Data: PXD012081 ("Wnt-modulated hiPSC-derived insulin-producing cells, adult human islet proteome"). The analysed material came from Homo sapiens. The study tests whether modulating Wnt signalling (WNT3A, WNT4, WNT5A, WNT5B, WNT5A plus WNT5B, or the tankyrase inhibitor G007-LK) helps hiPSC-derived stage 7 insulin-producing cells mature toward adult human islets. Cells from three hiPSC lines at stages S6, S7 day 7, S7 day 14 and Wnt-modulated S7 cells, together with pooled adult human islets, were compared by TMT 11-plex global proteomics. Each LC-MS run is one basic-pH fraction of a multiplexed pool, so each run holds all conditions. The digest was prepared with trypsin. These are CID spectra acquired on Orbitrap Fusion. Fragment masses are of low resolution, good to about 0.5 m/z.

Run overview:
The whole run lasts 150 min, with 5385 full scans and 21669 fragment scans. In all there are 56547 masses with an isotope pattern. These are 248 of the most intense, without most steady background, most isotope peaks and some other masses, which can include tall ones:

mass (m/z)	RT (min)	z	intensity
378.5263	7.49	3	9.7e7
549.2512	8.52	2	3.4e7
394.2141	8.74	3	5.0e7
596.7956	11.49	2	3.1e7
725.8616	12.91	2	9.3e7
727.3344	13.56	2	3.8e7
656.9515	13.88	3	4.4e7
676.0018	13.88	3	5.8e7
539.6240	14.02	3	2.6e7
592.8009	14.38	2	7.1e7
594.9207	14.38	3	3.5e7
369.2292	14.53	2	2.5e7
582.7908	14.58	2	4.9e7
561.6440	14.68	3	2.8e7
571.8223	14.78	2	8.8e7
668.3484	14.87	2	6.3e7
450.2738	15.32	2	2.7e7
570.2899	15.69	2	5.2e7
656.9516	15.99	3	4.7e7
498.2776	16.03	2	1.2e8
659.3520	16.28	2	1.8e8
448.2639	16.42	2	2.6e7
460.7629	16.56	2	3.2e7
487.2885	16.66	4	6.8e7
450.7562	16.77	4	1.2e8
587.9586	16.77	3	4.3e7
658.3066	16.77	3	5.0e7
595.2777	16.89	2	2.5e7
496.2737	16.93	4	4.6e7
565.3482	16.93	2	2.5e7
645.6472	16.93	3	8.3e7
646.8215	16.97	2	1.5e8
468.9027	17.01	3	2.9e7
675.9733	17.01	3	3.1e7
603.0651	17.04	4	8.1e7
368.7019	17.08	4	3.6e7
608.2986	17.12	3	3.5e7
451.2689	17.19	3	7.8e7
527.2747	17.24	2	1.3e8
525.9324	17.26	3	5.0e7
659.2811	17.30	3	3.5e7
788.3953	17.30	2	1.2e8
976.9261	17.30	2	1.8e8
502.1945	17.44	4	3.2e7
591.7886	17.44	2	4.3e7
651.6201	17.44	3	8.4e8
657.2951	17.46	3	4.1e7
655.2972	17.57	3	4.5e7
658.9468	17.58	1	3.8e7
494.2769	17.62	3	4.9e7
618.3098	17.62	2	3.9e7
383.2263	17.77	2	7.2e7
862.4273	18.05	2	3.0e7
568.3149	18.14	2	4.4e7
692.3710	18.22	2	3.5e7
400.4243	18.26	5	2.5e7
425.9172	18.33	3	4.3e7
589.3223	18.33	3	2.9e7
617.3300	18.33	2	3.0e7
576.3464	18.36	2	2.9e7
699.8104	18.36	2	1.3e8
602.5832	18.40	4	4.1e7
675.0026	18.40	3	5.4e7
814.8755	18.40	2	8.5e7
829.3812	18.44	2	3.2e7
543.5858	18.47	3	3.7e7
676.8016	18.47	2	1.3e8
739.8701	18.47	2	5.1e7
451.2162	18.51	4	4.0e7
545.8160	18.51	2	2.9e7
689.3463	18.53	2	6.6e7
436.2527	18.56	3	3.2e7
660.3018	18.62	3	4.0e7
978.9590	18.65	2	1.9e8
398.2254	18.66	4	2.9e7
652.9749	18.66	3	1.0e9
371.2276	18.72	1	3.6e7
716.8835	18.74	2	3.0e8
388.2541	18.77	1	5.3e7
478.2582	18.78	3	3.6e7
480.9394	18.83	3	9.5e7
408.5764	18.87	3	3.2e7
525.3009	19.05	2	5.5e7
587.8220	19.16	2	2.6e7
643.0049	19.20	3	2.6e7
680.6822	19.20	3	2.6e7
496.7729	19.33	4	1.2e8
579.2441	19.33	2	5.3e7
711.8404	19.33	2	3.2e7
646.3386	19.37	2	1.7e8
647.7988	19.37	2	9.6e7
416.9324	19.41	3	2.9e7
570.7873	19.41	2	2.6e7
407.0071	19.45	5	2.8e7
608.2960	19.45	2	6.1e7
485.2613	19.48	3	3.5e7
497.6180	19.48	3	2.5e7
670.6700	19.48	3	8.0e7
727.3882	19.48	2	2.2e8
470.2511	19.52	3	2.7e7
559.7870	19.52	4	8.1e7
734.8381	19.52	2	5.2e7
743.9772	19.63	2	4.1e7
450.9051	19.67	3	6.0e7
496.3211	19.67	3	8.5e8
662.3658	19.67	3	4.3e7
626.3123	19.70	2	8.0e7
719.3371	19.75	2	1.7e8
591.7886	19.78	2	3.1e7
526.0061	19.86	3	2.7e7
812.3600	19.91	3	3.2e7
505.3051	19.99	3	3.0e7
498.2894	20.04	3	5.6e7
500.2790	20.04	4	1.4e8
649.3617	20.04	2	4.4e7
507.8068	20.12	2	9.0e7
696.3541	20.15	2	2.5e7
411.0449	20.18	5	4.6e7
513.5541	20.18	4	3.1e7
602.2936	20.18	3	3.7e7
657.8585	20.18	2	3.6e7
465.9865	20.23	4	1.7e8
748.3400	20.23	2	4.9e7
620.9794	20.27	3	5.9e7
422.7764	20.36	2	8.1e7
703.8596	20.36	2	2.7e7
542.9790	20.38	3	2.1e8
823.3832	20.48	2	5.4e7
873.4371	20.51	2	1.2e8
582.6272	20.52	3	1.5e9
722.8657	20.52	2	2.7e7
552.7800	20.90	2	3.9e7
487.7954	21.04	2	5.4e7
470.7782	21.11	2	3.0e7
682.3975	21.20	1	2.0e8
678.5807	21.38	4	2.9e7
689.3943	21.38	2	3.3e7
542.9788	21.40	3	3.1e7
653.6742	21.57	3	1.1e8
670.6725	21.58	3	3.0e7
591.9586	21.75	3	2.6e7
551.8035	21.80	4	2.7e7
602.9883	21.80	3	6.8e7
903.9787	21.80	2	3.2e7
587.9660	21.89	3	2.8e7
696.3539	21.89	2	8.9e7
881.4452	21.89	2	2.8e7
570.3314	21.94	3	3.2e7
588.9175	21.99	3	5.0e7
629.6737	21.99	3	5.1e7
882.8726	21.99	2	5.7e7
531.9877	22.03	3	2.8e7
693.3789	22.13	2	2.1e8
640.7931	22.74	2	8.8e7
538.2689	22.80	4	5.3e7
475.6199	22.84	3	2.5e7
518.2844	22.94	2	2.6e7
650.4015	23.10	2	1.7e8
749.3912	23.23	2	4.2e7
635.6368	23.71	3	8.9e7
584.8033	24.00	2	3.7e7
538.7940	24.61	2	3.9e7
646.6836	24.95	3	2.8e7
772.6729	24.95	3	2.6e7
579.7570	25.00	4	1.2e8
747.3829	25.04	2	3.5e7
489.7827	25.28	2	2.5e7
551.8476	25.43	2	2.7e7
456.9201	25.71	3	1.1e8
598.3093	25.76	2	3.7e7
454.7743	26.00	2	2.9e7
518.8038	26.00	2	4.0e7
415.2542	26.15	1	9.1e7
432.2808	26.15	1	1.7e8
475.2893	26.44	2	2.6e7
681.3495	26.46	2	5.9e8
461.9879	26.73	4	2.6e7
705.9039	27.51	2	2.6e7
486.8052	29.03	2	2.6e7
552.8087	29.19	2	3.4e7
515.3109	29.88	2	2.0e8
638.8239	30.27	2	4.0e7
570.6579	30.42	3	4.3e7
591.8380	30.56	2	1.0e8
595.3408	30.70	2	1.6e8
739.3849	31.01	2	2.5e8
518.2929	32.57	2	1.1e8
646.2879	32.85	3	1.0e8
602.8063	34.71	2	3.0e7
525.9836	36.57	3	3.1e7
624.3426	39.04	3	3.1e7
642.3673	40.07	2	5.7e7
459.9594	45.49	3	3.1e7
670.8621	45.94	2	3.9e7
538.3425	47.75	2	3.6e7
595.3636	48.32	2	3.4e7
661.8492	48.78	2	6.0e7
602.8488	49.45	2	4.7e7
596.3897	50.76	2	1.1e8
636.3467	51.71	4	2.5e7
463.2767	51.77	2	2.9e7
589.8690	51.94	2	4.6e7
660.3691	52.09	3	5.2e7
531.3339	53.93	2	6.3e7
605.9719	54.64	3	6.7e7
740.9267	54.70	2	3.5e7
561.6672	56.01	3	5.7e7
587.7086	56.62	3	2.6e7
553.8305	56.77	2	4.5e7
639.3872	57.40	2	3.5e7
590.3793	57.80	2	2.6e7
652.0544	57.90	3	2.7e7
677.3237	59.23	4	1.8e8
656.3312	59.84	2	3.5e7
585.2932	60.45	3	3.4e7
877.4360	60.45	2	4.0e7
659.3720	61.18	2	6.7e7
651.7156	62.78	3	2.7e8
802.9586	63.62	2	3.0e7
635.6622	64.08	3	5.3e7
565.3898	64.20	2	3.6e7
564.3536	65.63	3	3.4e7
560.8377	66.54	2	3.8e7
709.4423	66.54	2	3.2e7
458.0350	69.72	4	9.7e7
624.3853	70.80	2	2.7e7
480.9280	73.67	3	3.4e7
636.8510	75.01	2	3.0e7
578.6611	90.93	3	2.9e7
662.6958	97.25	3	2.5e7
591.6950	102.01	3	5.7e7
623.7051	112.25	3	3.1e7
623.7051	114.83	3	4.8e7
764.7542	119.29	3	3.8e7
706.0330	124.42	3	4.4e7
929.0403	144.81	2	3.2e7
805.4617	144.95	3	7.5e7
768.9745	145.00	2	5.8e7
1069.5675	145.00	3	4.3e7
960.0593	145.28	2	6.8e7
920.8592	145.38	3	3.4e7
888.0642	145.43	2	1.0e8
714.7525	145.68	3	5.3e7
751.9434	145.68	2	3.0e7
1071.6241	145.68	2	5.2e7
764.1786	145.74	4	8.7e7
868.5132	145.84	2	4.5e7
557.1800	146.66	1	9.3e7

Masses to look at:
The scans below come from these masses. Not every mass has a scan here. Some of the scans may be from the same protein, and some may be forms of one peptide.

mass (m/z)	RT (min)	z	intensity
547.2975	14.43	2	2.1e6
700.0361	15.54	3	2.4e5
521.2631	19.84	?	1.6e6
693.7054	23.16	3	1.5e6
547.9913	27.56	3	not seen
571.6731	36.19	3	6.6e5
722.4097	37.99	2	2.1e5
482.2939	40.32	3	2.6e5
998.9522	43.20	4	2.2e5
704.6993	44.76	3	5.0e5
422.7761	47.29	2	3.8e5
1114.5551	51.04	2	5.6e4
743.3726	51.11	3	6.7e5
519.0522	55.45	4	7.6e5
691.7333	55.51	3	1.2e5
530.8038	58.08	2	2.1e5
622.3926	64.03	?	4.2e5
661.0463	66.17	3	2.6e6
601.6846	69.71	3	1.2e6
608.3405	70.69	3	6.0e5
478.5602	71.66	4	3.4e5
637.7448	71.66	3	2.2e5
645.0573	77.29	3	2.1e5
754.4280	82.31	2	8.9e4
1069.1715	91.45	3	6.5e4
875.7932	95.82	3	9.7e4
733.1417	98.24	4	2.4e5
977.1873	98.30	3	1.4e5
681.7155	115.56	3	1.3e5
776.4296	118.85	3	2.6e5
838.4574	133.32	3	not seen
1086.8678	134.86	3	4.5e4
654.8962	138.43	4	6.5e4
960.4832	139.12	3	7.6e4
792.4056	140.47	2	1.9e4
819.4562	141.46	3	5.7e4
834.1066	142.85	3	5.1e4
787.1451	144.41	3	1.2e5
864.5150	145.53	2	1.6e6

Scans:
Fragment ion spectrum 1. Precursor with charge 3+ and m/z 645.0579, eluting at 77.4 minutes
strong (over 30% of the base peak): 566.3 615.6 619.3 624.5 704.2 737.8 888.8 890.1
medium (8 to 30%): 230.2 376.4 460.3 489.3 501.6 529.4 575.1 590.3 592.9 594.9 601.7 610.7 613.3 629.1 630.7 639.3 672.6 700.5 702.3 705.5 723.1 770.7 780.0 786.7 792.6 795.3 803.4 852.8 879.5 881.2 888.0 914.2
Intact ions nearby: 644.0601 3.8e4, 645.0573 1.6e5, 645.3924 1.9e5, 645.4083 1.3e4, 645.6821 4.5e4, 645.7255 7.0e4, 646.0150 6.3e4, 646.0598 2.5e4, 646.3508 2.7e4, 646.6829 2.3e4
Candidate peptides:
  (+229.16)-DDALK(+229.16)EVNTLK(+229.16): confident
Interpreted peaks:
| m/z | ion |
|---|---|
| 376.4 | y1 |
| 460.3 | b2 |
| 489.3 | y2 |
| 501.6 | b5^2+ |
| 566.3 | b6^2+ |
| 590.3 | y3 |
| 615.6 | b7^2+ |
| 639.3 | precursor-H2O^3+ |
| 672.6 | b8^2+ |
| 702.3 | y8^2+ |
| 704.2 | y4 |
| 723.1 | b9^2+ |
| 737.8 | y9^2+ |
| 770.7 | b10-H2O^2+ |
| 795.3 | y10^2+ |
| 803.4 | y5 |

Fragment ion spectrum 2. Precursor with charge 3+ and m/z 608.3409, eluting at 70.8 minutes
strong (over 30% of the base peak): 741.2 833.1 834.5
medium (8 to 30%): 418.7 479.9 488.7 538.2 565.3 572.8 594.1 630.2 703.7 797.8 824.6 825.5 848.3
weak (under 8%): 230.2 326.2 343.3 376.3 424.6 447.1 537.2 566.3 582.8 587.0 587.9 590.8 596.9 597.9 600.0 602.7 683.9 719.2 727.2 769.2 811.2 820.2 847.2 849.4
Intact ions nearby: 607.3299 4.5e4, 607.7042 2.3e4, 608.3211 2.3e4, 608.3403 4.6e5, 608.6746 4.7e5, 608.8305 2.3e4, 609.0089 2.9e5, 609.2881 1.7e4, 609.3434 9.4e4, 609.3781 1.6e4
Candidate peptides:
  (+229.16)-GMFPGEQFK(+229.16)PAR: confident
Interpreted peaks:
| m/z | ion |
|---|---|
| 343.3 | y3 |
| 479.9 | b7-H2O^2+ or y6-NH3^2+ |
| 488.7 | b7^2+ or y6^2+ |
| 537.2 | a3 |
| 565.3 | b3 |
| 566.3 | b3 13C |
| 630.2 | y9^2+ |
| 703.7 | y10^2+ |
| 719.2 | b5 |
| 741.2 | b9^2+ |
| 848.3 | b6 |
| 849.4 | b6 13C |

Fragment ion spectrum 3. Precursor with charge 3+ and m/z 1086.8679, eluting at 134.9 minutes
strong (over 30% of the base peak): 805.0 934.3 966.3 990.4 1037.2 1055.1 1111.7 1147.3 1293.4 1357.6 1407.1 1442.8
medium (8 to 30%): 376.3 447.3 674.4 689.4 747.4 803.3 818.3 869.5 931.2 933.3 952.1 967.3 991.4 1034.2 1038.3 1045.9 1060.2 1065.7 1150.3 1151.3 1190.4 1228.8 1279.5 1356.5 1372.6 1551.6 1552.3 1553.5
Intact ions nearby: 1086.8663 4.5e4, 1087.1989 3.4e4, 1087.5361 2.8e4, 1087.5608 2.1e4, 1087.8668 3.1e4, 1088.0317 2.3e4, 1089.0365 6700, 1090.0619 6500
Candidate peptides:
  (+229.16)-AREEFASTC(+57.02)PDDEEIELAYEQVAK(+229.16): confident
Interpreted peaks:
| m/z | ion |
|---|---|
| 376.3 | y1 |
| 447.3 | y2 |
| 674.4 | y4 |
| 747.4 | b11^2+ |
| 803.3 | y5 |
| 805.0 | b12^2+ |
| 869.5 | b13^2+ |
| 933.3 | b6 |
| 934.3 | b14^2+ |
| 966.3 | y6 |
| 967.3 | y6 13C |
| 990.4 | b15^2+ |
| 1037.2 | y7 |
| 1038.3 | y7 13C |
| 1045.9 | b16-H2O^2+ |
| 1055.1 | b16^2+ |
| 1111.7 | b17^2+ |
| 1147.3 | b18^2+ |
| 1190.4 | y19-NH3^2+ or y19-H2O^2+ |
| 1228.8 | b19^2+ |
| 1279.5 | y9 |
| 1293.4 | b20^2+ |
| 1357.6 | b21^2+ |
| 1407.1 | b22^2+ |

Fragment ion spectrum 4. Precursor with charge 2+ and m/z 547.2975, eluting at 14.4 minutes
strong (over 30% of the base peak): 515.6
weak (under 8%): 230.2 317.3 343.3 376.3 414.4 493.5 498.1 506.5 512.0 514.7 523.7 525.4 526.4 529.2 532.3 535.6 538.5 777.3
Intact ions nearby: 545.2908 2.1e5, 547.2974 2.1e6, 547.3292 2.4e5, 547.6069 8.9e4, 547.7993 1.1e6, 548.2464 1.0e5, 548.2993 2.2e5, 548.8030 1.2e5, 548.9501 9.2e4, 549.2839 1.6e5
Candidate peptides:
  (+229.16)-SPSLGTM(+15.99)R: fairly confident
Interpreted peaks:
| m/z | ion |
|---|---|
| 538.5 | precursor-H2O^2+ |

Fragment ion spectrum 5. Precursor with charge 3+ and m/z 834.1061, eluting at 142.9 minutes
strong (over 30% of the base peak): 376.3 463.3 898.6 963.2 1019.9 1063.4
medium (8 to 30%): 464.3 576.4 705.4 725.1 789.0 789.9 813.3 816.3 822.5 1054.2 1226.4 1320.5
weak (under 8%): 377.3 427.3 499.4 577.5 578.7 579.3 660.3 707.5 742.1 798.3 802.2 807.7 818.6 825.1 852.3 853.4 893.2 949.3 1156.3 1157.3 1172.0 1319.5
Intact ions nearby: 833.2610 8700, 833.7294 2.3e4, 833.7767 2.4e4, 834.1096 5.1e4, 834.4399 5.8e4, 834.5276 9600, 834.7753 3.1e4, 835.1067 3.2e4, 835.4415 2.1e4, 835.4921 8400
Candidate peptides:
  (+229.16)-GIVDQSQQAYQ(+0.98)EAFEISK(+229.16): doubtful
  (+229.16)-GIVDQSQQ(+0.98)AYQEAFEISK(+229.16): doubtful
  (+229.16)-GIVDQSQ(+0.98)QAYQEAFEISK(+229.16): doubtful
  (+229.16)-GIVDQ(+0.98)SQQAYQEAFEISK(+229.16): doubtful
The site of the modification is ambiguous.
Interpreted peaks for the first candidate:
| m/z | ion |
|---|---|
| 376.3 | y1 |
| 377.3 | y1 13C |
| 463.3 | y2 |
| 464.3 | y2 13C |
| 499.4 | b3 |
| 576.4 | y3 |
| 577.5 | y3 13C |
| 660.3 | b10^2+ |
| 705.4 | y4 |
| 725.1 | b11^2+ or b5-NH3 |
| 816.3 | b13-H2O^2+ or b13-NH3^2+ |
| 825.1 | b13^2+ |
| 852.3 | y5 |
| 853.4 | y5 13C |
| 898.6 | b14^2+ |
| 963.2 | b15^2+ |
| 1019.9 | b16^2+ |
| 1054.2 | b17-H2O^2+ |
| 1063.4 | b17^2+ |
| 1319.5 | b10 |

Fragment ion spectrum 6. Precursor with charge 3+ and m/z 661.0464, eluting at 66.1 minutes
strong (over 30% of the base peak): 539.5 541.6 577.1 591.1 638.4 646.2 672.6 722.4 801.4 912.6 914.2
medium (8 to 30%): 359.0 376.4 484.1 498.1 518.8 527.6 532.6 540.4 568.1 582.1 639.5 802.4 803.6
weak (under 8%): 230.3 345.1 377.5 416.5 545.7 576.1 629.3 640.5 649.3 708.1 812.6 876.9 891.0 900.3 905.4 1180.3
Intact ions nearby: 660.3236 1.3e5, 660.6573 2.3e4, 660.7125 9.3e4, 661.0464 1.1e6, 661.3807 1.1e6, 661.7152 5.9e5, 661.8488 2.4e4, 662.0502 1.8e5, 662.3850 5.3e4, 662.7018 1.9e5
Candidate peptides:
  (+229.16)-EK(+229.16)LHDVDFYK(+229.16): fairly confident
Interpreted peaks:
| m/z | ion |
|---|---|
| 359.0 | b2^2+ or b1 |
| 376.4 | y1 |
| 377.5 | y1 13C |
| 484.1 | b4^2+ |
| 532.6 | b5-H2O^2+ |
| 539.5 | y2 |
| 540.4 | y2 13C |
| 541.6 | b5^2+ |
| 568.1 | y7-H2O^2+ |
| 577.1 | y7^2+ |
| 582.1 | b6-H2O^2+ |
| 591.1 | b6^2+ |
| 722.4 | b8^2+ |
| 801.4 | y4 |
| 802.4 | y4 13C |
| 803.6 | b9^2+ |
| 900.3 | y5 |

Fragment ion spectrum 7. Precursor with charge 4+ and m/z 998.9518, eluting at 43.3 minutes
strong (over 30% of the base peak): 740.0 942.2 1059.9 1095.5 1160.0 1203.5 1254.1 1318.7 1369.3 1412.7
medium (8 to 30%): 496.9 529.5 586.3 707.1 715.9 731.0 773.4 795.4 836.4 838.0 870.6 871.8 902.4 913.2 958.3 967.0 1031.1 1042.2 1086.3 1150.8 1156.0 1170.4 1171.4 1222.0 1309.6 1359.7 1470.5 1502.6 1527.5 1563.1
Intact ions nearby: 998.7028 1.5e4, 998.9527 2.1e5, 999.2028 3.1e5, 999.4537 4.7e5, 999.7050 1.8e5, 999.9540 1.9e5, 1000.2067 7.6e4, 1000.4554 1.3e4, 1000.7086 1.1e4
Candidate peptides:
  (+229.16)-TPTPLMANDSTETSEAGEEEEDHEGDSENK(+229.16)ER: fairly confident
Interpreted peaks:
| m/z | ion |
|---|---|
| 529.5 | b3 |
| 836.4 | y20^3+ |
| 870.6 | b6 |
| 942.2 | y23^3+ |
| 967.0 | b17^2+ |
| 1031.1 | y15^2+ |
| 1059.9 | y16^2+ |
| 1170.4 | b9 |
| 1171.4 | b9 13C |
| 1203.5 | y19^2+ |
| 1359.7 | y22-H2O^2+ |

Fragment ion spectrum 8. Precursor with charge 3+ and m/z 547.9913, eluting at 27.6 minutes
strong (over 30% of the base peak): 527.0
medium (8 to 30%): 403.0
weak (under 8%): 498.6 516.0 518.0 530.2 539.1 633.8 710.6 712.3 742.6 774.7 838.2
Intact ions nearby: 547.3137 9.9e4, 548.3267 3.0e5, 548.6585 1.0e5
Candidate peptides:
  (+229.16)-M(+15.99)AQFDAK(+229.16)K(+229.16): fairly confident
Interpreted peaks:
| m/z | ion |
|---|---|
| 403.0 | y3^2+ |
| 838.2 | b5 |

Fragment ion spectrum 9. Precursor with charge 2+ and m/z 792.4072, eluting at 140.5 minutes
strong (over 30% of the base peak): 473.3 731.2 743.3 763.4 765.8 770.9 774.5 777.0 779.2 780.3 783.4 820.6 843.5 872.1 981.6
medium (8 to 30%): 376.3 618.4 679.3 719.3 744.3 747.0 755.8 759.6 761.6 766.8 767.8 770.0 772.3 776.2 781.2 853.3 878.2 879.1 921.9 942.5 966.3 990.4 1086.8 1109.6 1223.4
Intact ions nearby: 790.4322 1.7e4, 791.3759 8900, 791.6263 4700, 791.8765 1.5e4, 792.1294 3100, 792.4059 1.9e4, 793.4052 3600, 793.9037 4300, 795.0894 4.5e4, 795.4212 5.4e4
Candidate peptides:
  (+229.16)-MWAIAC(+57.02)FATQR: fairly confident
Interpreted peaks:
| m/z | ion |
|---|---|
| 618.4 | b3 |
| 731.2 | b4 |
| 783.4 | precursor-H2O^2+ |
| 853.3 | y7 |
| 966.3 | y8 |
| 1109.6 | b7 |
| 1223.4 | y10 |

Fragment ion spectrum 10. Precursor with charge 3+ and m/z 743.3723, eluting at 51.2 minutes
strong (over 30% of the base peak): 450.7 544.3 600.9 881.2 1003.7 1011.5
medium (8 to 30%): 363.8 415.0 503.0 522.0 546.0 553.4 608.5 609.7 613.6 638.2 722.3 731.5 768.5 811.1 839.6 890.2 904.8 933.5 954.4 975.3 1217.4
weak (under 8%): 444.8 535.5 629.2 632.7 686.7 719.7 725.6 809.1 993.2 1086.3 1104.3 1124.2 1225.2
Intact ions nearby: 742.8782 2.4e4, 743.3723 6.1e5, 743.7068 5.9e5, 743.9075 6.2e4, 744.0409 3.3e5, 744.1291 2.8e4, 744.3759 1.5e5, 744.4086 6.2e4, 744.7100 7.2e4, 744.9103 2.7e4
Candidate peptides:
  (+229.16)-TLTSSGQVTLGDAC(+57.02)SASTSR: confident
Interpreted peaks:
| m/z | ion |
|---|---|
| 608.5 | y6 |
| 609.7 | b10^2+ |
| 613.6 | y12^2+ |
| 629.2 | b11-H2O^2+ |
| 632.7 | b4 |
| 638.2 | b11^2+ |
| 686.7 | b12-H2O^2+ |
| 719.7 | b5 |
| 722.3 | b13-H2O^2+ |
| 768.5 | y7 |
| 811.1 | b14^2+ |
| 839.6 | y8 |
| 881.2 | b16-H2O^2+ |
| 890.2 | b16^2+ |
| 904.8 | b7 |
| 933.5 | b17^2+ |
| 954.4 | y9 |
| 975.3 | b18-H2O^2+ |
| 1003.7 | b8 |
| 1011.5 | y10 |

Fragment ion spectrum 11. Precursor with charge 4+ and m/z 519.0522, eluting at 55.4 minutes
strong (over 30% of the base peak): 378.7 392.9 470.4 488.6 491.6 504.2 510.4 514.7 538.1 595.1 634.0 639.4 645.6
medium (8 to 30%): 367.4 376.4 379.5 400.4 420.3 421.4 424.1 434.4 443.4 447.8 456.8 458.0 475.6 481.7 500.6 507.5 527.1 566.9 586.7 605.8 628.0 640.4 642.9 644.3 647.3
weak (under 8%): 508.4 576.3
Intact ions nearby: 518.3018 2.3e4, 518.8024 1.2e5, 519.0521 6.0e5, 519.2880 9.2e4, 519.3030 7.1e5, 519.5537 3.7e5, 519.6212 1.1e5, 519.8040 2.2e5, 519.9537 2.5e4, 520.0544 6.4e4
Candidate peptides:
  (+229.16)-WC(+57.02)AHTNVELK(+229.16)K(+229.16): confident
Interpreted peaks:
| m/z | ion |
|---|---|
| 376.4 | y1 |
| 392.9 | b4^2+ |
| 443.4 | b5^2+ |
| 514.7 | precursor-H2O^4+ |
| 538.1 | y5^2+ |
| 576.3 | b2 |
| 595.1 | y6^2+ |
| 645.6 | y7^2+ |
| 647.3 | b3 |

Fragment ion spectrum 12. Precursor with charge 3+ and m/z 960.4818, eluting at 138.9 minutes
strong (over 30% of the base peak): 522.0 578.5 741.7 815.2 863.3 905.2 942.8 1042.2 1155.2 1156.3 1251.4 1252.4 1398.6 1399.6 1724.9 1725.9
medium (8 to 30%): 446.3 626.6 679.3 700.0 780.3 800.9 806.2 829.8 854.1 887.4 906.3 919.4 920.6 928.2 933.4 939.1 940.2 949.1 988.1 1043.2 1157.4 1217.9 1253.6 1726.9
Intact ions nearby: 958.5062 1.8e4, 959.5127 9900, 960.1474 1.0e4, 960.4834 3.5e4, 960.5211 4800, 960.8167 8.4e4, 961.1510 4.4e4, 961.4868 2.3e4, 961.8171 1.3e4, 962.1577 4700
Candidate peptides:
  (+229.16)-TDVC(+57.02)TVHLPNDFPTC(+57.02)LTSESK(+229.16): confident
Interpreted peaks:
| m/z | ion |
|---|---|
| 446.3 | b2 or y2-NH3 |
| 522.0 | b7^2+ |
| 578.5 | b8^2+ |
| 626.6 | b9^2+ or y9^2+ |
| 679.3 | y4 |
| 700.0 | y10^2+ |
| 741.7 | b11^2+ |
| 780.3 | y5 |
| 806.2 | b5 |
| 815.2 | b12^2+ |
| 863.3 | b13^2+ or y13^2+ |
| 887.4 | b6-H2O |
| 905.2 | b6 |
| 906.3 | b6 13C |
| 919.4 | y14^2+ |
| 988.1 | y15^2+ |
| 1042.2 | b7 |
| 1043.2 | b7 13C |
| 1155.2 | b8 |
| 1156.3 | b8 13C |
| 1217.9 | y19^2+ |
| 1251.4 | y9 |
| 1398.6 | y10 |
| 1399.6 | y10 13C |
| 1724.9 | y13 |
| 1725.9 | y13 13C |

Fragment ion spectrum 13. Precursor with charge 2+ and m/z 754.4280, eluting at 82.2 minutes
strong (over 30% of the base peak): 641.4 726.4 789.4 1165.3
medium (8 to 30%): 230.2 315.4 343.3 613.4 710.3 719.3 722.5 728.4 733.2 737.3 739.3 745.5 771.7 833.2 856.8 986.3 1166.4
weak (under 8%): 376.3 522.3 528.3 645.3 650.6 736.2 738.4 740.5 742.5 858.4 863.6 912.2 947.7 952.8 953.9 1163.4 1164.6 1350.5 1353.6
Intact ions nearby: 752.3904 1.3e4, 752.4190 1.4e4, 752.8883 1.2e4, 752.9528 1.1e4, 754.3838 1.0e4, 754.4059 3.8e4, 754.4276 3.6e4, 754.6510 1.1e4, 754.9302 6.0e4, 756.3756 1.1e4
Candidate peptides:
  (+229.16)-LPGVYVQPSYR: fairly confident
Interpreted peaks:
| m/z | ion |
|---|---|
| 343.3 | b1 |
| 522.3 | y4 |
| 745.5 | precursor-H2O^2+ |
| 858.4 | b6 |
| 912.2 | y7 |
| 986.3 | b7 |
| 1165.3 | y10 |
| 1166.4 | y10 13C |

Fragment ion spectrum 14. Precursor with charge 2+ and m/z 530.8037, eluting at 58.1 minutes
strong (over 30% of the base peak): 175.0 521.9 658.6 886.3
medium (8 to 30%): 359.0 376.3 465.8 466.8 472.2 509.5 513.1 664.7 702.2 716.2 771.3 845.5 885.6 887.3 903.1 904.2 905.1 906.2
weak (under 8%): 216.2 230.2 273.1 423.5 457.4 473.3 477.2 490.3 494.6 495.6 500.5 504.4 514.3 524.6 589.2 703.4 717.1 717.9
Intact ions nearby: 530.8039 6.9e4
Candidate peptides:
  (+229.16)-EIVMPSR: fairly confident
Interpreted peaks:
| m/z | ion |
|---|---|
| 175.0 | y1 |
| 359.0 | y3 or b1 |
| 472.2 | b2 |
| 473.3 | b2 13C |
| 521.9 | precursor-H2O^2+ |
| 589.2 | y5 |
| 702.2 | y6 or b4 |
| 771.3 | a5 |
| 886.3 | b6 |
| 887.3 | b6 13C |

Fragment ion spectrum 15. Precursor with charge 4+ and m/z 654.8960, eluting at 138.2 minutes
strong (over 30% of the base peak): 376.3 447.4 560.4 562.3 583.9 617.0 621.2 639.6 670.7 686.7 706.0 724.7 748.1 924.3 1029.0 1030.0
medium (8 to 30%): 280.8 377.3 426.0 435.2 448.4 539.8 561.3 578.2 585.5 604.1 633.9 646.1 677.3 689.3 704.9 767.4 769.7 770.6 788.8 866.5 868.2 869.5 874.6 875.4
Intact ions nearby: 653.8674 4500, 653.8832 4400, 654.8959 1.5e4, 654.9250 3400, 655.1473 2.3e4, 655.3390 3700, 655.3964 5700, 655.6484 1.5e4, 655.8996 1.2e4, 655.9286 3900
Candidate peptides:
  (+229.16)-HSSLITPLQAVAQRDPIIAK(+229.16): confident
Interpreted peaks:
| m/z | ion |
|---|---|
| 280.8 | y3^2+ |
| 376.3 | y1 |
| 377.3 | y1 13C |
| 447.4 | y2 |
| 448.4 | y2 13C |
| 539.8 | b8^2+ |
| 560.4 | y3 |
| 561.3 | y3 13C |
| 583.9 | y14^3+ |
| 585.5 | y8^2+ |
| 604.1 | b9^2+ |
| 639.6 | b10^2+ |
| 670.7 | y10^2+ |
| 686.7 | b17^3+ |
| 689.3 | b11^2+ |
| 706.0 | y11^2+ |
| 724.7 | b12^2+ |
| 748.1 | b19^3+ |
| 767.4 | b5 |
| 770.6 | y5 |
| 788.8 | b13^2+ |
| 875.4 | y14^2+ |
| 924.3 | b15^2+ |
| 1029.0 | b17^2+ |

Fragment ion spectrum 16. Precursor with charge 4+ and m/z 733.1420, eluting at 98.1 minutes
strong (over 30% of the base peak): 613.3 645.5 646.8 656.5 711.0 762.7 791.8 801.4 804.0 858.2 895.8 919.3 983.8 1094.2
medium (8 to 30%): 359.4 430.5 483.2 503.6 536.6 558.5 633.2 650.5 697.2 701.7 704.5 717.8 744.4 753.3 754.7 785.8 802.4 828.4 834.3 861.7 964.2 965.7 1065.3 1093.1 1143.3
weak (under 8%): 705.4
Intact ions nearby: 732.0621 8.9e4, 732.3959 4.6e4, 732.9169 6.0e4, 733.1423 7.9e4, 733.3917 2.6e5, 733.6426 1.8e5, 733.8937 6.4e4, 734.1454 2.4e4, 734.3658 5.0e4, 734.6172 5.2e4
Candidate peptides:
  (+229.16)-HIIENAK(+229.16)QDVDDEYGVSQALAR: confident
Interpreted peaks:
| m/z | ion |
|---|---|
| 359.4 | y3 |
| 430.5 | y4 |
| 558.5 | y5 |
| 613.3 | b12^3+ |
| 633.2 | b7^2+ |
| 645.5 | y6 |
| 656.5 | b13^3+ |
| 697.2 | b8^2+ |
| 704.5 | b4-H2O |
| 705.4 | b4-H2O 13C |
| 744.4 | y7 |
| 754.7 | b9^2+ |
| 762.7 | b16^3+ |
| 791.8 | b17^3+ |
| 801.4 | y8 |
| 802.4 | y8 13C |
| 804.0 | b10^2+ |
| 834.3 | b18^3+ |
| 858.2 | b19^3+ |
| 861.7 | b11^2+ |
| 895.8 | b20^3+ |
| 919.3 | b12^2+ or b21^3+ |
| 983.8 | b13^2+ |
| 1065.3 | b14^2+ |
| 1143.3 | b16^2+ |

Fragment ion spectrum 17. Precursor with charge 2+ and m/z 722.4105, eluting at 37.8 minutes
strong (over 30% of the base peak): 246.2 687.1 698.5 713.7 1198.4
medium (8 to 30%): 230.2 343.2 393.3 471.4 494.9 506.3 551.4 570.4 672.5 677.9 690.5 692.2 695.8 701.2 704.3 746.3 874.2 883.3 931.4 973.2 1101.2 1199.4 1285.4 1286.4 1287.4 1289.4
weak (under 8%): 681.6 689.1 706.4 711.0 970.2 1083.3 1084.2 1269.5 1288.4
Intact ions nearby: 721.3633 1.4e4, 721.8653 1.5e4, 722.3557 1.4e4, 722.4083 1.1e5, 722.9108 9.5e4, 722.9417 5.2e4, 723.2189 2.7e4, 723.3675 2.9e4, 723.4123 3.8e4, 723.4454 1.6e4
Candidate peptides:
  (+229.16)-LQVQGQSIDAR: confident
Interpreted peaks:
| m/z | ion |
|---|---|
| 246.2 | y2 |
| 343.2 | b1 |
| 471.4 | b2 |
| 551.4 | y10^2+ |
| 570.4 | b3 |
| 689.1 | y6 |
| 698.5 | b4 |
| 713.7 | precursor-H2O^2+ |
| 746.3 | y7 |
| 874.2 | y8 |
| 883.3 | b6 |
| 973.2 | y9 |
| 1198.4 | b9 |
| 1199.4 | b9 13C |
| 1269.5 | b10 |

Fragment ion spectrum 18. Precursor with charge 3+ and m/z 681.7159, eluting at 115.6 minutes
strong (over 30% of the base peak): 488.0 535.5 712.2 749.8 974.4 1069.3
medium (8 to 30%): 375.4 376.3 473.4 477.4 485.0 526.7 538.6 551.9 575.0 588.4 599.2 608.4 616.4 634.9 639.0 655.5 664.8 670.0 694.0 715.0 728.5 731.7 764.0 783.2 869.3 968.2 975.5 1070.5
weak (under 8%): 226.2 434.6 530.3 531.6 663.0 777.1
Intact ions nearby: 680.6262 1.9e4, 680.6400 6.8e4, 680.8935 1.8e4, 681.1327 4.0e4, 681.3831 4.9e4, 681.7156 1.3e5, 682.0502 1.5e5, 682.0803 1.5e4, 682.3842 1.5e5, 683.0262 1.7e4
Candidate peptides:
  (+229.16)-YAFGSNVTPQPYLK(+229.16): fairly confident
Interpreted peaks:
| m/z | ion |
|---|---|
| 375.4 | y4^2+ |
| 376.3 | y1 |
| 485.0 | b7^2+ |
| 488.0 | y6^2+ |
| 535.5 | b8^2+ |
| 538.6 | y7^2+ |
| 575.0 | b9-H2O^2+ |
| 869.3 | b6 |
| 968.2 | b7 |
| 974.4 | y6 |
| 975.5 | y6 13C |
| 1069.3 | b8 |

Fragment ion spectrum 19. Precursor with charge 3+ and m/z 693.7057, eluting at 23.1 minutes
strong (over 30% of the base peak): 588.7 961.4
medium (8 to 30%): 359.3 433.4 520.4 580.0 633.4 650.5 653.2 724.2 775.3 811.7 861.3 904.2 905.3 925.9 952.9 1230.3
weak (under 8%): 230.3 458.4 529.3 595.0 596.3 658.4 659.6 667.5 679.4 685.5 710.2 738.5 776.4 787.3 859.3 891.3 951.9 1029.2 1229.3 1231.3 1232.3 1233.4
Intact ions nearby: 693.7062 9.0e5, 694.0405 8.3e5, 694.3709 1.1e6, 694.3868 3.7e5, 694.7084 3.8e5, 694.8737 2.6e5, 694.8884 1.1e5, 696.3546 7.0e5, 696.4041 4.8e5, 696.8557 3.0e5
Candidate peptides:
  (+229.16)-EVSTEEQREEISGK(+229.16): confident
Interpreted peaks:
| m/z | ion |
|---|---|
| 359.3 | b1 |
| 433.4 | y2 |
| 458.4 | b2 |
| 520.4 | y3 |
| 588.7 | y8^2+ |
| 595.0 | b8^2+ |
| 633.4 | y4 |
| 650.5 | b9-H2O^2+ |
| 653.2 | y9^2+ |
| 724.2 | b10^2+ |
| 775.3 | b5 |
| 776.4 | b5 13C |
| 811.7 | y12^2+ |
| 861.3 | y13^2+ |
| 904.2 | b6 |
| 905.3 | b6 13C |

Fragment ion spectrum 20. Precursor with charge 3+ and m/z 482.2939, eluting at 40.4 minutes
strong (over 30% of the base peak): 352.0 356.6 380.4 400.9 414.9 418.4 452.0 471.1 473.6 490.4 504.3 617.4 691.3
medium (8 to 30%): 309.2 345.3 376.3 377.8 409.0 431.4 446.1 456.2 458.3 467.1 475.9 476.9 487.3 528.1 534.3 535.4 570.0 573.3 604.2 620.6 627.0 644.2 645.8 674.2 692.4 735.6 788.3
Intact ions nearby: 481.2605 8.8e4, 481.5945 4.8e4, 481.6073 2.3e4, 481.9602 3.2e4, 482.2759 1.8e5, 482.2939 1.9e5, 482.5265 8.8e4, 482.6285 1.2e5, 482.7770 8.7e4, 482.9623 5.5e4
Candidate peptides:
  (+229.16)-NLYAHIQK(+229.16): confident
Interpreted peaks:
| m/z | ion |
|---|---|
| 309.2 | y3^2+ |
| 376.3 | y1 |
| 377.8 | y4^2+ |
| 414.9 | b5^2+ |
| 471.1 | b6^2+ |
| 487.3 | y2-NH3 |
| 504.3 | y2 |
| 617.4 | y3 |
| 691.3 | b4 |
| 692.4 | b4 13C |

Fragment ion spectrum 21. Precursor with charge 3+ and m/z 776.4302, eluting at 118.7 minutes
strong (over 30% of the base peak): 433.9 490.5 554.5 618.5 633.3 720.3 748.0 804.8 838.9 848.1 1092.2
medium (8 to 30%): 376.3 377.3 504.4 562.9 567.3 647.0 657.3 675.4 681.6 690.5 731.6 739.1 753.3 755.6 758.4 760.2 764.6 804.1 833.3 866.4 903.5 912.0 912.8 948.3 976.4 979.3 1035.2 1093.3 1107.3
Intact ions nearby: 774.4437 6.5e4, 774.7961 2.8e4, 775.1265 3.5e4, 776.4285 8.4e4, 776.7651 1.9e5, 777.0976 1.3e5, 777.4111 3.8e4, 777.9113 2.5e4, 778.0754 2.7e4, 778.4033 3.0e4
Candidate peptides:
  (+229.16)-ISHWLLQQGSDLSEQK(+229.16): confident
Interpreted peaks:
| m/z | ion |
|---|---|
| 376.3 | y1 |
| 377.3 | b4^2+ |
| 433.9 | b5^2+ |
| 490.5 | b6^2+ |
| 504.4 | y2 |
| 554.5 | b7^2+ |
| 567.3 | b3 |
| 618.5 | b8^2+ |
| 633.3 | y3 |
| 647.0 | b9^2+ |
| 690.5 | b10^2+ |
| 720.3 | y4 |
| 731.6 | y11^2+ |
| 748.0 | b11^2+ |
| 753.3 | b4 |
| 804.8 | b12^2+ |
| 833.3 | y5 |
| 838.9 | b13-H2O^2+ |
| 848.1 | b13^2+ |
| 866.4 | b5 |
| 903.5 | b14-H2O^2+ |
| 912.8 | b14^2+ |
| 948.3 | y6 |
| 976.4 | b15^2+ |
| 979.3 | b6 |
| 1092.2 | y8 |
| 1093.3 | y8 13C |

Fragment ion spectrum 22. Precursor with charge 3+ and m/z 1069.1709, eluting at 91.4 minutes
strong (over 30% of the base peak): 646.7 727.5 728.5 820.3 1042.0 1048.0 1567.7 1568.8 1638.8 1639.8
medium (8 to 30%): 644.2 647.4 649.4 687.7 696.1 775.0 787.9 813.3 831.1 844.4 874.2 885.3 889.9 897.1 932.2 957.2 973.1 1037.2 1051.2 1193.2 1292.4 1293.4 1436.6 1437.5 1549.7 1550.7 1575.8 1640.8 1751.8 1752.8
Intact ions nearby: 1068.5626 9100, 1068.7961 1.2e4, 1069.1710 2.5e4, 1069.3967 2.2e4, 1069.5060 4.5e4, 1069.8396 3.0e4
Candidate peptides:
  (+229.16)-SGSSGPETFNVGSMPSPQQQVMVGQM(+15.99)HR: leaning
  (+229.16)-SGSSGPETFNVGSMPSPQQQVM(+15.99)VGQMHR: doubtful
The site of the modification is ambiguous.
Interpreted peaks for the first candidate:
| m/z | ion |
|---|---|
| 644.2 | y5 |
| 646.7 | b11^2+ |
| 813.3 | b7-H2O |
| 820.3 | y14^2+ |
| 831.1 | b7 |
| 874.2 | y7 |
| 885.3 | y15^2+ |
| 932.2 | b8 |
| 957.2 | y17^2+ |
| 1436.6 | b13 or y12-H2O |
| 1549.7 | b14-H2O |
| 1567.7 | b14 |
| 1568.8 | b14 13C |
| 1638.8 | y14 |
| 1639.8 | y14 13C |
| 1751.8 | b16 |
| 1752.8 | b16 13C |

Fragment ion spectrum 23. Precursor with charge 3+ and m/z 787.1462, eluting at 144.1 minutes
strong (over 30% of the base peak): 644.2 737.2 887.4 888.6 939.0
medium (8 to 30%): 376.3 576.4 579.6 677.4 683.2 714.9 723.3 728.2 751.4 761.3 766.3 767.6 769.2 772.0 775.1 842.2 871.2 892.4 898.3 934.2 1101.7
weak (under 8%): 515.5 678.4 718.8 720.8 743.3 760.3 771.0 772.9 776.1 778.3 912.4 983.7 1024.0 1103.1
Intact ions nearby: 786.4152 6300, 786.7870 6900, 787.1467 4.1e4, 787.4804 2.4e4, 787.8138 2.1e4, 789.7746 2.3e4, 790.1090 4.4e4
Candidate peptides:
  (+229.16)-TK(+229.16)EVLQEWPLTTVK(+229.16): confident
Interpreted peaks:
| m/z | ion |
|---|---|
| 376.3 | y1 |
| 515.5 | b5^2+ |
| 576.4 | y3 |
| 579.6 | b6^2+ |
| 644.2 | b7^2+ |
| 677.4 | y4 |
| 678.4 | y4 13C |
| 737.2 | b8^2+ |
| 772.0 | y11^2+ |
| 842.2 | b10^2+ |
| 887.4 | y6 |
| 892.4 | b11^2+ |
| 934.2 | b12-H2O^2+ |
| 983.7 | b13-H2O^2+ |

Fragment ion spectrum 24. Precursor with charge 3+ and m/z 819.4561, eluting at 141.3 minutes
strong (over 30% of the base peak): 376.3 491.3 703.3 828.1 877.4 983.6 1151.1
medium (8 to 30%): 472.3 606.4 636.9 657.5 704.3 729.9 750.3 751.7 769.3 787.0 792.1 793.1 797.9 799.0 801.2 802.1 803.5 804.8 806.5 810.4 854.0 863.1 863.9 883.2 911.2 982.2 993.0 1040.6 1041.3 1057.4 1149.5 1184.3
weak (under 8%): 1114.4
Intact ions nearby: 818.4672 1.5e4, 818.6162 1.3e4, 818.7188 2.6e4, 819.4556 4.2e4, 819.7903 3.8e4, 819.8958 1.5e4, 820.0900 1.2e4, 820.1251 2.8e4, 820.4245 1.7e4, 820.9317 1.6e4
Candidate peptides:
  (+229.16)-IEYDTFGELK(+229.16)VPN(+0.98)DK(+229.16): confident
Interpreted peaks:
| m/z | ion |
|---|---|
| 376.3 | y1 |
| 472.3 | b2 |
| 491.3 | y2 |
| 606.4 | y3 |
| 636.9 | y7^2+ |
| 703.3 | y4 |
| 704.3 | y4 13C |
| 729.9 | y9^2+ |
| 750.3 | b4 |
| 803.5 | y10^2+ |
| 828.1 | b10^2+ |
| 854.0 | y11^2+ |
| 877.4 | b11^2+ |
| 983.6 | b13^2+ |
| 993.0 | y13^2+ |
| 1041.3 | b14^2+ |
| 1057.4 | y14^2+ |

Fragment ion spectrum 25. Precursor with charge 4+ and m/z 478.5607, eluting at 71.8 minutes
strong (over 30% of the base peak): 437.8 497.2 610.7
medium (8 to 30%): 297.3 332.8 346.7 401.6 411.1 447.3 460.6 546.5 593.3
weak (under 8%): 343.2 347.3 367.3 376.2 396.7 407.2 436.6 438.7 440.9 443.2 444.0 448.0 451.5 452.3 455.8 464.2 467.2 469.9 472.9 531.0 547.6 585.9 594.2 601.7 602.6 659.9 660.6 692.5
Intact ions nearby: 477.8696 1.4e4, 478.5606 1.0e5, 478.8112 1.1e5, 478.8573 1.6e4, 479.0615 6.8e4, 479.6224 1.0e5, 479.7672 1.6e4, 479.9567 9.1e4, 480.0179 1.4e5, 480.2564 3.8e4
Candidate peptides:
  (+229.16)-LHIVQVVC(+57.02)K(+229.16)K(+229.16): confident
Interpreted peaks:
| m/z | ion |
|---|---|
| 297.3 | b3^2+ |
| 343.2 | b1 |
| 346.7 | b4^2+ |
| 376.2 | y1 |
| 411.1 | b5^2+ |
| 447.3 | y3^2+ |
| 460.6 | b6^2+ |
| 497.2 | y4^2+ |
| 546.5 | y5^2+ |
| 593.3 | b3 |
| 594.2 | b3 13C |
| 610.7 | y6^2+ |
| 659.9 | y7^2+ |
| 692.5 | b4 |

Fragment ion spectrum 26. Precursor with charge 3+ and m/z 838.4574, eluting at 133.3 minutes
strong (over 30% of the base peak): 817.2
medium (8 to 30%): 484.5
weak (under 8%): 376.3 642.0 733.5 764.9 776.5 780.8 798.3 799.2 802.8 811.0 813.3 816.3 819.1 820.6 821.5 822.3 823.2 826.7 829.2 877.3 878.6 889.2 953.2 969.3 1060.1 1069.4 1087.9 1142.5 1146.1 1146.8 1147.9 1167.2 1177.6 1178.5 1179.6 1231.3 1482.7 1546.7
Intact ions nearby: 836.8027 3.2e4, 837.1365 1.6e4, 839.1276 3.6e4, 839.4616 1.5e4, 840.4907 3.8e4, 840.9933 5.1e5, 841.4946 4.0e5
Candidate peptides:
  (+229.16)-TTGFGM(+15.99)IYDSLDYAK(+229.16)K(+229.16): fairly confident
Interpreted peaks:
| m/z | ion |
|---|---|
| 484.5 | y4^2+ |
| 642.0 | y7^2+ |
| 1546.7 | b12 |

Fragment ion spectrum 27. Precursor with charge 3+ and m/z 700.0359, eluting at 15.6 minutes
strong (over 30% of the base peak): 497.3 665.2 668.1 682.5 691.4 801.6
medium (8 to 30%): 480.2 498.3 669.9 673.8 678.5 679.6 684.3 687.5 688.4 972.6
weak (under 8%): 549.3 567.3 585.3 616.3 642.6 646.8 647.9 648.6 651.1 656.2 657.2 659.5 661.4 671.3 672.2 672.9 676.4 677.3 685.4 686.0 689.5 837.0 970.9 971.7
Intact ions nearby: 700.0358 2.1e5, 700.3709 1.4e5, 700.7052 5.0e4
Candidate peptides:
  (+229.16)-GEAEGQAEAK(+229.16)GDAPGPR: fairly confident
Interpreted peaks:
| m/z | ion |
|---|---|
| 497.3 | y5 |
| 498.3 | y5 13C |
| 801.6 | b6 or b12^2+ |

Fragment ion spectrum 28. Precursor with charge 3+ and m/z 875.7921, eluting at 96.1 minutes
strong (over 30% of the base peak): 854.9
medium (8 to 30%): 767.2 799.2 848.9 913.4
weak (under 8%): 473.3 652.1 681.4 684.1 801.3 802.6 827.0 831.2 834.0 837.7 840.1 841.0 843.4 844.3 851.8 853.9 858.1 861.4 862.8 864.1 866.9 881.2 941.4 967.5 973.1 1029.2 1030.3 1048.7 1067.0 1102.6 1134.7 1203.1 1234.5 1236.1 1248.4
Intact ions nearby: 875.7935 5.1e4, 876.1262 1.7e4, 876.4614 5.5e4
Candidate peptides:
  (+229.16)-QATVGDIN(+0.98)TERP(+15.99)GMLDFTGK(+229.16): tentative
  (+229.16)-QATVGDIN(+0.98)TERPGM(+15.99)LDFTGK(+229.16): doubtful
The site of the modification is ambiguous.
Interpreted peaks for the first candidate:
| m/z | ion |
|---|---|
| 681.4 | y4 |
| 799.2 | y12^2+ |
| 801.3 | b6 |
| 913.4 | y14^2+ |
| 973.1 | b16^2+ |
| 1048.7 | y17^2+ |
| 1134.7 | y19^2+ |

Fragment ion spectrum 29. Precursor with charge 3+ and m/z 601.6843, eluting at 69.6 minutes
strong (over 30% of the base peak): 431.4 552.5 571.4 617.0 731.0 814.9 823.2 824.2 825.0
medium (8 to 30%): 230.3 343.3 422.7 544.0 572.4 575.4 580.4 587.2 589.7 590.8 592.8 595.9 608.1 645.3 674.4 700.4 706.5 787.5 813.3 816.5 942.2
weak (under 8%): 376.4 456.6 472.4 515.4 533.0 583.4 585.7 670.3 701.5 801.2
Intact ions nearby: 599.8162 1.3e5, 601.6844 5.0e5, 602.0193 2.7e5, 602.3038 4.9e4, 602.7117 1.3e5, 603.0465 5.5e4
Candidate peptides:
  (+229.16)-LIDELENSQK(+229.16)R: confident
Interpreted peaks:
| m/z | ion |
|---|---|
| 343.3 | b1 |
| 431.4 | y5^2+ |
| 515.4 | y2-NH3 |
| 552.5 | y7^2+ |
| 571.4 | b3 |
| 595.9 | precursor-H2O^3+ |
| 617.0 | y8^2+ |
| 674.4 | y9^2+ |
| 700.4 | b4 |
| 701.5 | b4 13C |
| 731.0 | y10^2+ |
| 814.9 | b10^2+ |

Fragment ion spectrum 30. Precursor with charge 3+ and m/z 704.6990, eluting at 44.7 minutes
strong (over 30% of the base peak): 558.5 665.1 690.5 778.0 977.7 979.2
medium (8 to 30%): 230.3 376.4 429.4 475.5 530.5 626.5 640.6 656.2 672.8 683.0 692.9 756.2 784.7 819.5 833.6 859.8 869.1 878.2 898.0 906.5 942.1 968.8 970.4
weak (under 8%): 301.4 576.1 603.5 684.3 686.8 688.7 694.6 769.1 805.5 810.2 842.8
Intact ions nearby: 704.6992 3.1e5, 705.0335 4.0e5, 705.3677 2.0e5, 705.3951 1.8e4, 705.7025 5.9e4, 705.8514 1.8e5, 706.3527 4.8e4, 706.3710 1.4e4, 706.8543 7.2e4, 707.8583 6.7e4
Candidate peptides:
  (+229.16)-AQEPESGLSEETQVK(+229.16) and a sodium ion in place of a proton (+21.982 Da), position not fixed by the fragments: fairly confident
Interpreted peaks:
| m/z | ion |
|---|---|
| 301.4 | b1 |
| 376.4 | y1 |
| 429.4 | b2 |
| 475.5 | y2 |
| 530.5 | a3 |
| 558.5 | b3 |
| 603.5 | y3 |
| 640.6 | b10^2+ |
| 656.2 | y10-H2O^2+ |
| 665.1 | y10^2+ |
| 769.1 | y12-H2O^2+ |
| 778.0 | y12^2+ |
| 819.5 | b13^2+ |
| 833.6 | y5 |
| 842.8 | y13^2+ |
| 869.1 | b14^2+ |
| 906.5 | y14^2+ |

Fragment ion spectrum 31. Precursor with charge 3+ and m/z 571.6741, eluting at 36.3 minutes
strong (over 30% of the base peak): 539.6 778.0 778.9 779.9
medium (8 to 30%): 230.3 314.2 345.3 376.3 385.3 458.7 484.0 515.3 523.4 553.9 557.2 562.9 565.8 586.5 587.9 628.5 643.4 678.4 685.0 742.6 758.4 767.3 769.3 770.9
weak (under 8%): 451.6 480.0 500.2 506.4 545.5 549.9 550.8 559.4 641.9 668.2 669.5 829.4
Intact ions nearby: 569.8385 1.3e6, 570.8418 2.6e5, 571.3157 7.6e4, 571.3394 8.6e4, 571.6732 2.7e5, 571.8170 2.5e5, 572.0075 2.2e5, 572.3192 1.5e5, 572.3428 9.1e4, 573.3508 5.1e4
Candidate peptides:
  (+229.16)-DITK(+229.16)EEYK(+229.16): fairly confident
Interpreted peaks:
| m/z | ion |
|---|---|
| 345.3 | b1 |
| 376.3 | y1 |
| 523.4 | b5^2+ |
| 539.6 | y2 |
| 559.4 | b3 |
| 587.9 | b6^2+ |
| 628.5 | y6^2+ |
| 669.5 | b7^2+ |
| 685.0 | y7^2+ |

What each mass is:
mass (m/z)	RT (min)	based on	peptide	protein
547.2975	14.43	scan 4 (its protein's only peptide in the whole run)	(+229.16)-SPSLGTM(+15.99)R	FN3K (rests on one peptide)
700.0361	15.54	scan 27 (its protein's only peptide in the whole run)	(+229.16)-GEAEGQAEAK(+229.16)GDAPGPR	CGREF1 (rests on one peptide)
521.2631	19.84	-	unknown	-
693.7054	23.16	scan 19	(+229.16)-EVSTEEQREEISGK(+229.16)	HYOU1
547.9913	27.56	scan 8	(+229.16)-M(+15.99)AQFDAK(+229.16)K(+229.16)	EEF1G
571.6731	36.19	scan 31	(+229.16)-DITK(+229.16)EEYK(+229.16)	SCAF11 (or a close relative)
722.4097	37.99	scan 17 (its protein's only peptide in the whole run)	(+229.16)-LQVQGQSIDAR	SLC25A14 (rests on one peptide)
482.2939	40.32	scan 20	(+229.16)-NLYAHIQK(+229.16)	PTPRF
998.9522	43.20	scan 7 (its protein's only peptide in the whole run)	(+229.16)-TPTPLMANDSTETSEAGEEEEDHEGDSENK(+229.16)ER	VAT1L (rests on one peptide)
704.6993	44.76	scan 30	(+229.16)-AQEPESGLSEETQVK(+229.16), carrying a sodium ion in place of a proton (+21.982 Da) at an undetermined site	PRKDC
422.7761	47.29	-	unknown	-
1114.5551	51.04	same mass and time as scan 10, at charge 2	(+229.16)-TLTSSGQVTLGDAC(+57.02)SASTSR	KIF21A
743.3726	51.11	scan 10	(+229.16)-TLTSSGQVTLGDAC(+57.02)SASTSR	KIF21A
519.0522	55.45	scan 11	(+229.16)-WC(+57.02)AHTNVELK(+229.16)K(+229.16)	PRKDC
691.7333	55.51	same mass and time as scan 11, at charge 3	(+229.16)-WC(+57.02)AHTNVELK(+229.16)K(+229.16)	PRKDC
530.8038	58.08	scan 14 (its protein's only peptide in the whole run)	(+229.16)-EIVMPSR	MYZAP (rests on one peptide)
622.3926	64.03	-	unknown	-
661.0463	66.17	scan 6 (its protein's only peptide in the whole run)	(+229.16)-EK(+229.16)LHDVDFYK(+229.16)	CCDC88C (rests on one peptide)
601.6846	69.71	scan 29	(+229.16)-LIDELENSQK(+229.16)R	KIF21A
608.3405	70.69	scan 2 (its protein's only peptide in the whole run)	(+229.16)-GMFPGEQFK(+229.16)PAR	AGPAT3 (rests on one peptide)
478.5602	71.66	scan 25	(+229.16)-LHIVQVVC(+57.02)K(+229.16)K(+229.16)	CLIC1
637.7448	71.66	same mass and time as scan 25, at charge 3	(+229.16)-LHIVQVVC(+57.02)K(+229.16)K(+229.16)	CLIC1
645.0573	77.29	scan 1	(+229.16)-DDALK(+229.16)EVNTLK(+229.16)	STXBP4
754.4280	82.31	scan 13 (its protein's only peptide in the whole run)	(+229.16)-LPGVYVQPSYR	AKTIP (rests on one peptide)
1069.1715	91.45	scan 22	(+229.16)-SGSSGPETFNVGSMPSPQQQVMVGQM(+15.99)HR (site uncertain)	TLN2
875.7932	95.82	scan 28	(+229.16)-QATVGDIN(+0.98)TERP(+15.99)GMLDFTGK(+229.16) (only a guess)	DBI, if the peptide is right
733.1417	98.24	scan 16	(+229.16)-HIIENAK(+229.16)QDVDDEYGVSQALAR	SMARCA4
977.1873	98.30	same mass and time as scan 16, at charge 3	(+229.16)-HIIENAK(+229.16)QDVDDEYGVSQALAR	SMARCA4
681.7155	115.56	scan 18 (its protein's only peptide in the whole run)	(+229.16)-YAFGSNVTPQPYLK(+229.16)	TADA1 (rests on one peptide)
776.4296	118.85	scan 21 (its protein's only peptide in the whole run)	(+229.16)-ISHWLLQQGSDLSEQK(+229.16)	HMBOX1 (rests on one peptide)
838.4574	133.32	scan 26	(+229.16)-TTGFGM(+15.99)IYDSLDYAK(+229.16)K(+229.16)	RPS24
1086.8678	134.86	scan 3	(+229.16)-AREEFASTC(+57.02)PDDEEIELAYEQVAK(+229.16)	CLIC1
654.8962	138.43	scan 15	(+229.16)-HSSLITPLQAVAQRDPIIAK(+229.16)	PRKDC
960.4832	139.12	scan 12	(+229.16)-TDVC(+57.02)TVHLPNDFPTC(+57.02)LTSESK(+229.16)	SCAF11
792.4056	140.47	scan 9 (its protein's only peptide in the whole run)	(+229.16)-MWAIAC(+57.02)FATQR	AGO3 (rests on one peptide)
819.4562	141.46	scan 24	(+229.16)-IEYDTFGELK(+229.16)VPN(+0.98)DK(+229.16)	FH
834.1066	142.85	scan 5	(+229.16)-GIVDQSQQAYQ(+0.98)EAFEISK(+229.16) (site uncertain)	YWHAZ
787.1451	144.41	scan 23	(+229.16)-TK(+229.16)EVLQEWPLTTVK(+229.16)	TLN2
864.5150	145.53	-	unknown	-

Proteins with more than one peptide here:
- Scans 3 and 25: 2 peptides of Chloride intracellular channel protein 1 (CLIC1, O00299). These scans cover residues 184-193 and 215-238 of its 241 residues.
- Scans 10 and 29: 2 peptides of Kinesin-like protein KIF21A (KIF21A, Q7Z4S6). These scans cover residues 660-670 and 1424-1443 of its 1674 residues.
- Scans 11, 15 and 30: 3 peptides of DNA-dependent protein kinase catalytic subunit (PRKDC, P78527). These scans cover residues 300-310, 2787-2806 and 4091-4105 of its 4128 residues.
- Scans 12 and 31: 2 peptides of Protein SCAF11 (SCAF11, Q99590). These scans cover residues 539-559 and 1399-1406 of its 1463 residues. 1 of the peptides could also come from a close relative.
- Scans 22 and 23: 2 peptides of Talin-2 (TLN2, Q9Y4G6). These scans cover residues 347-360 and 458-485 of its 2542 residues.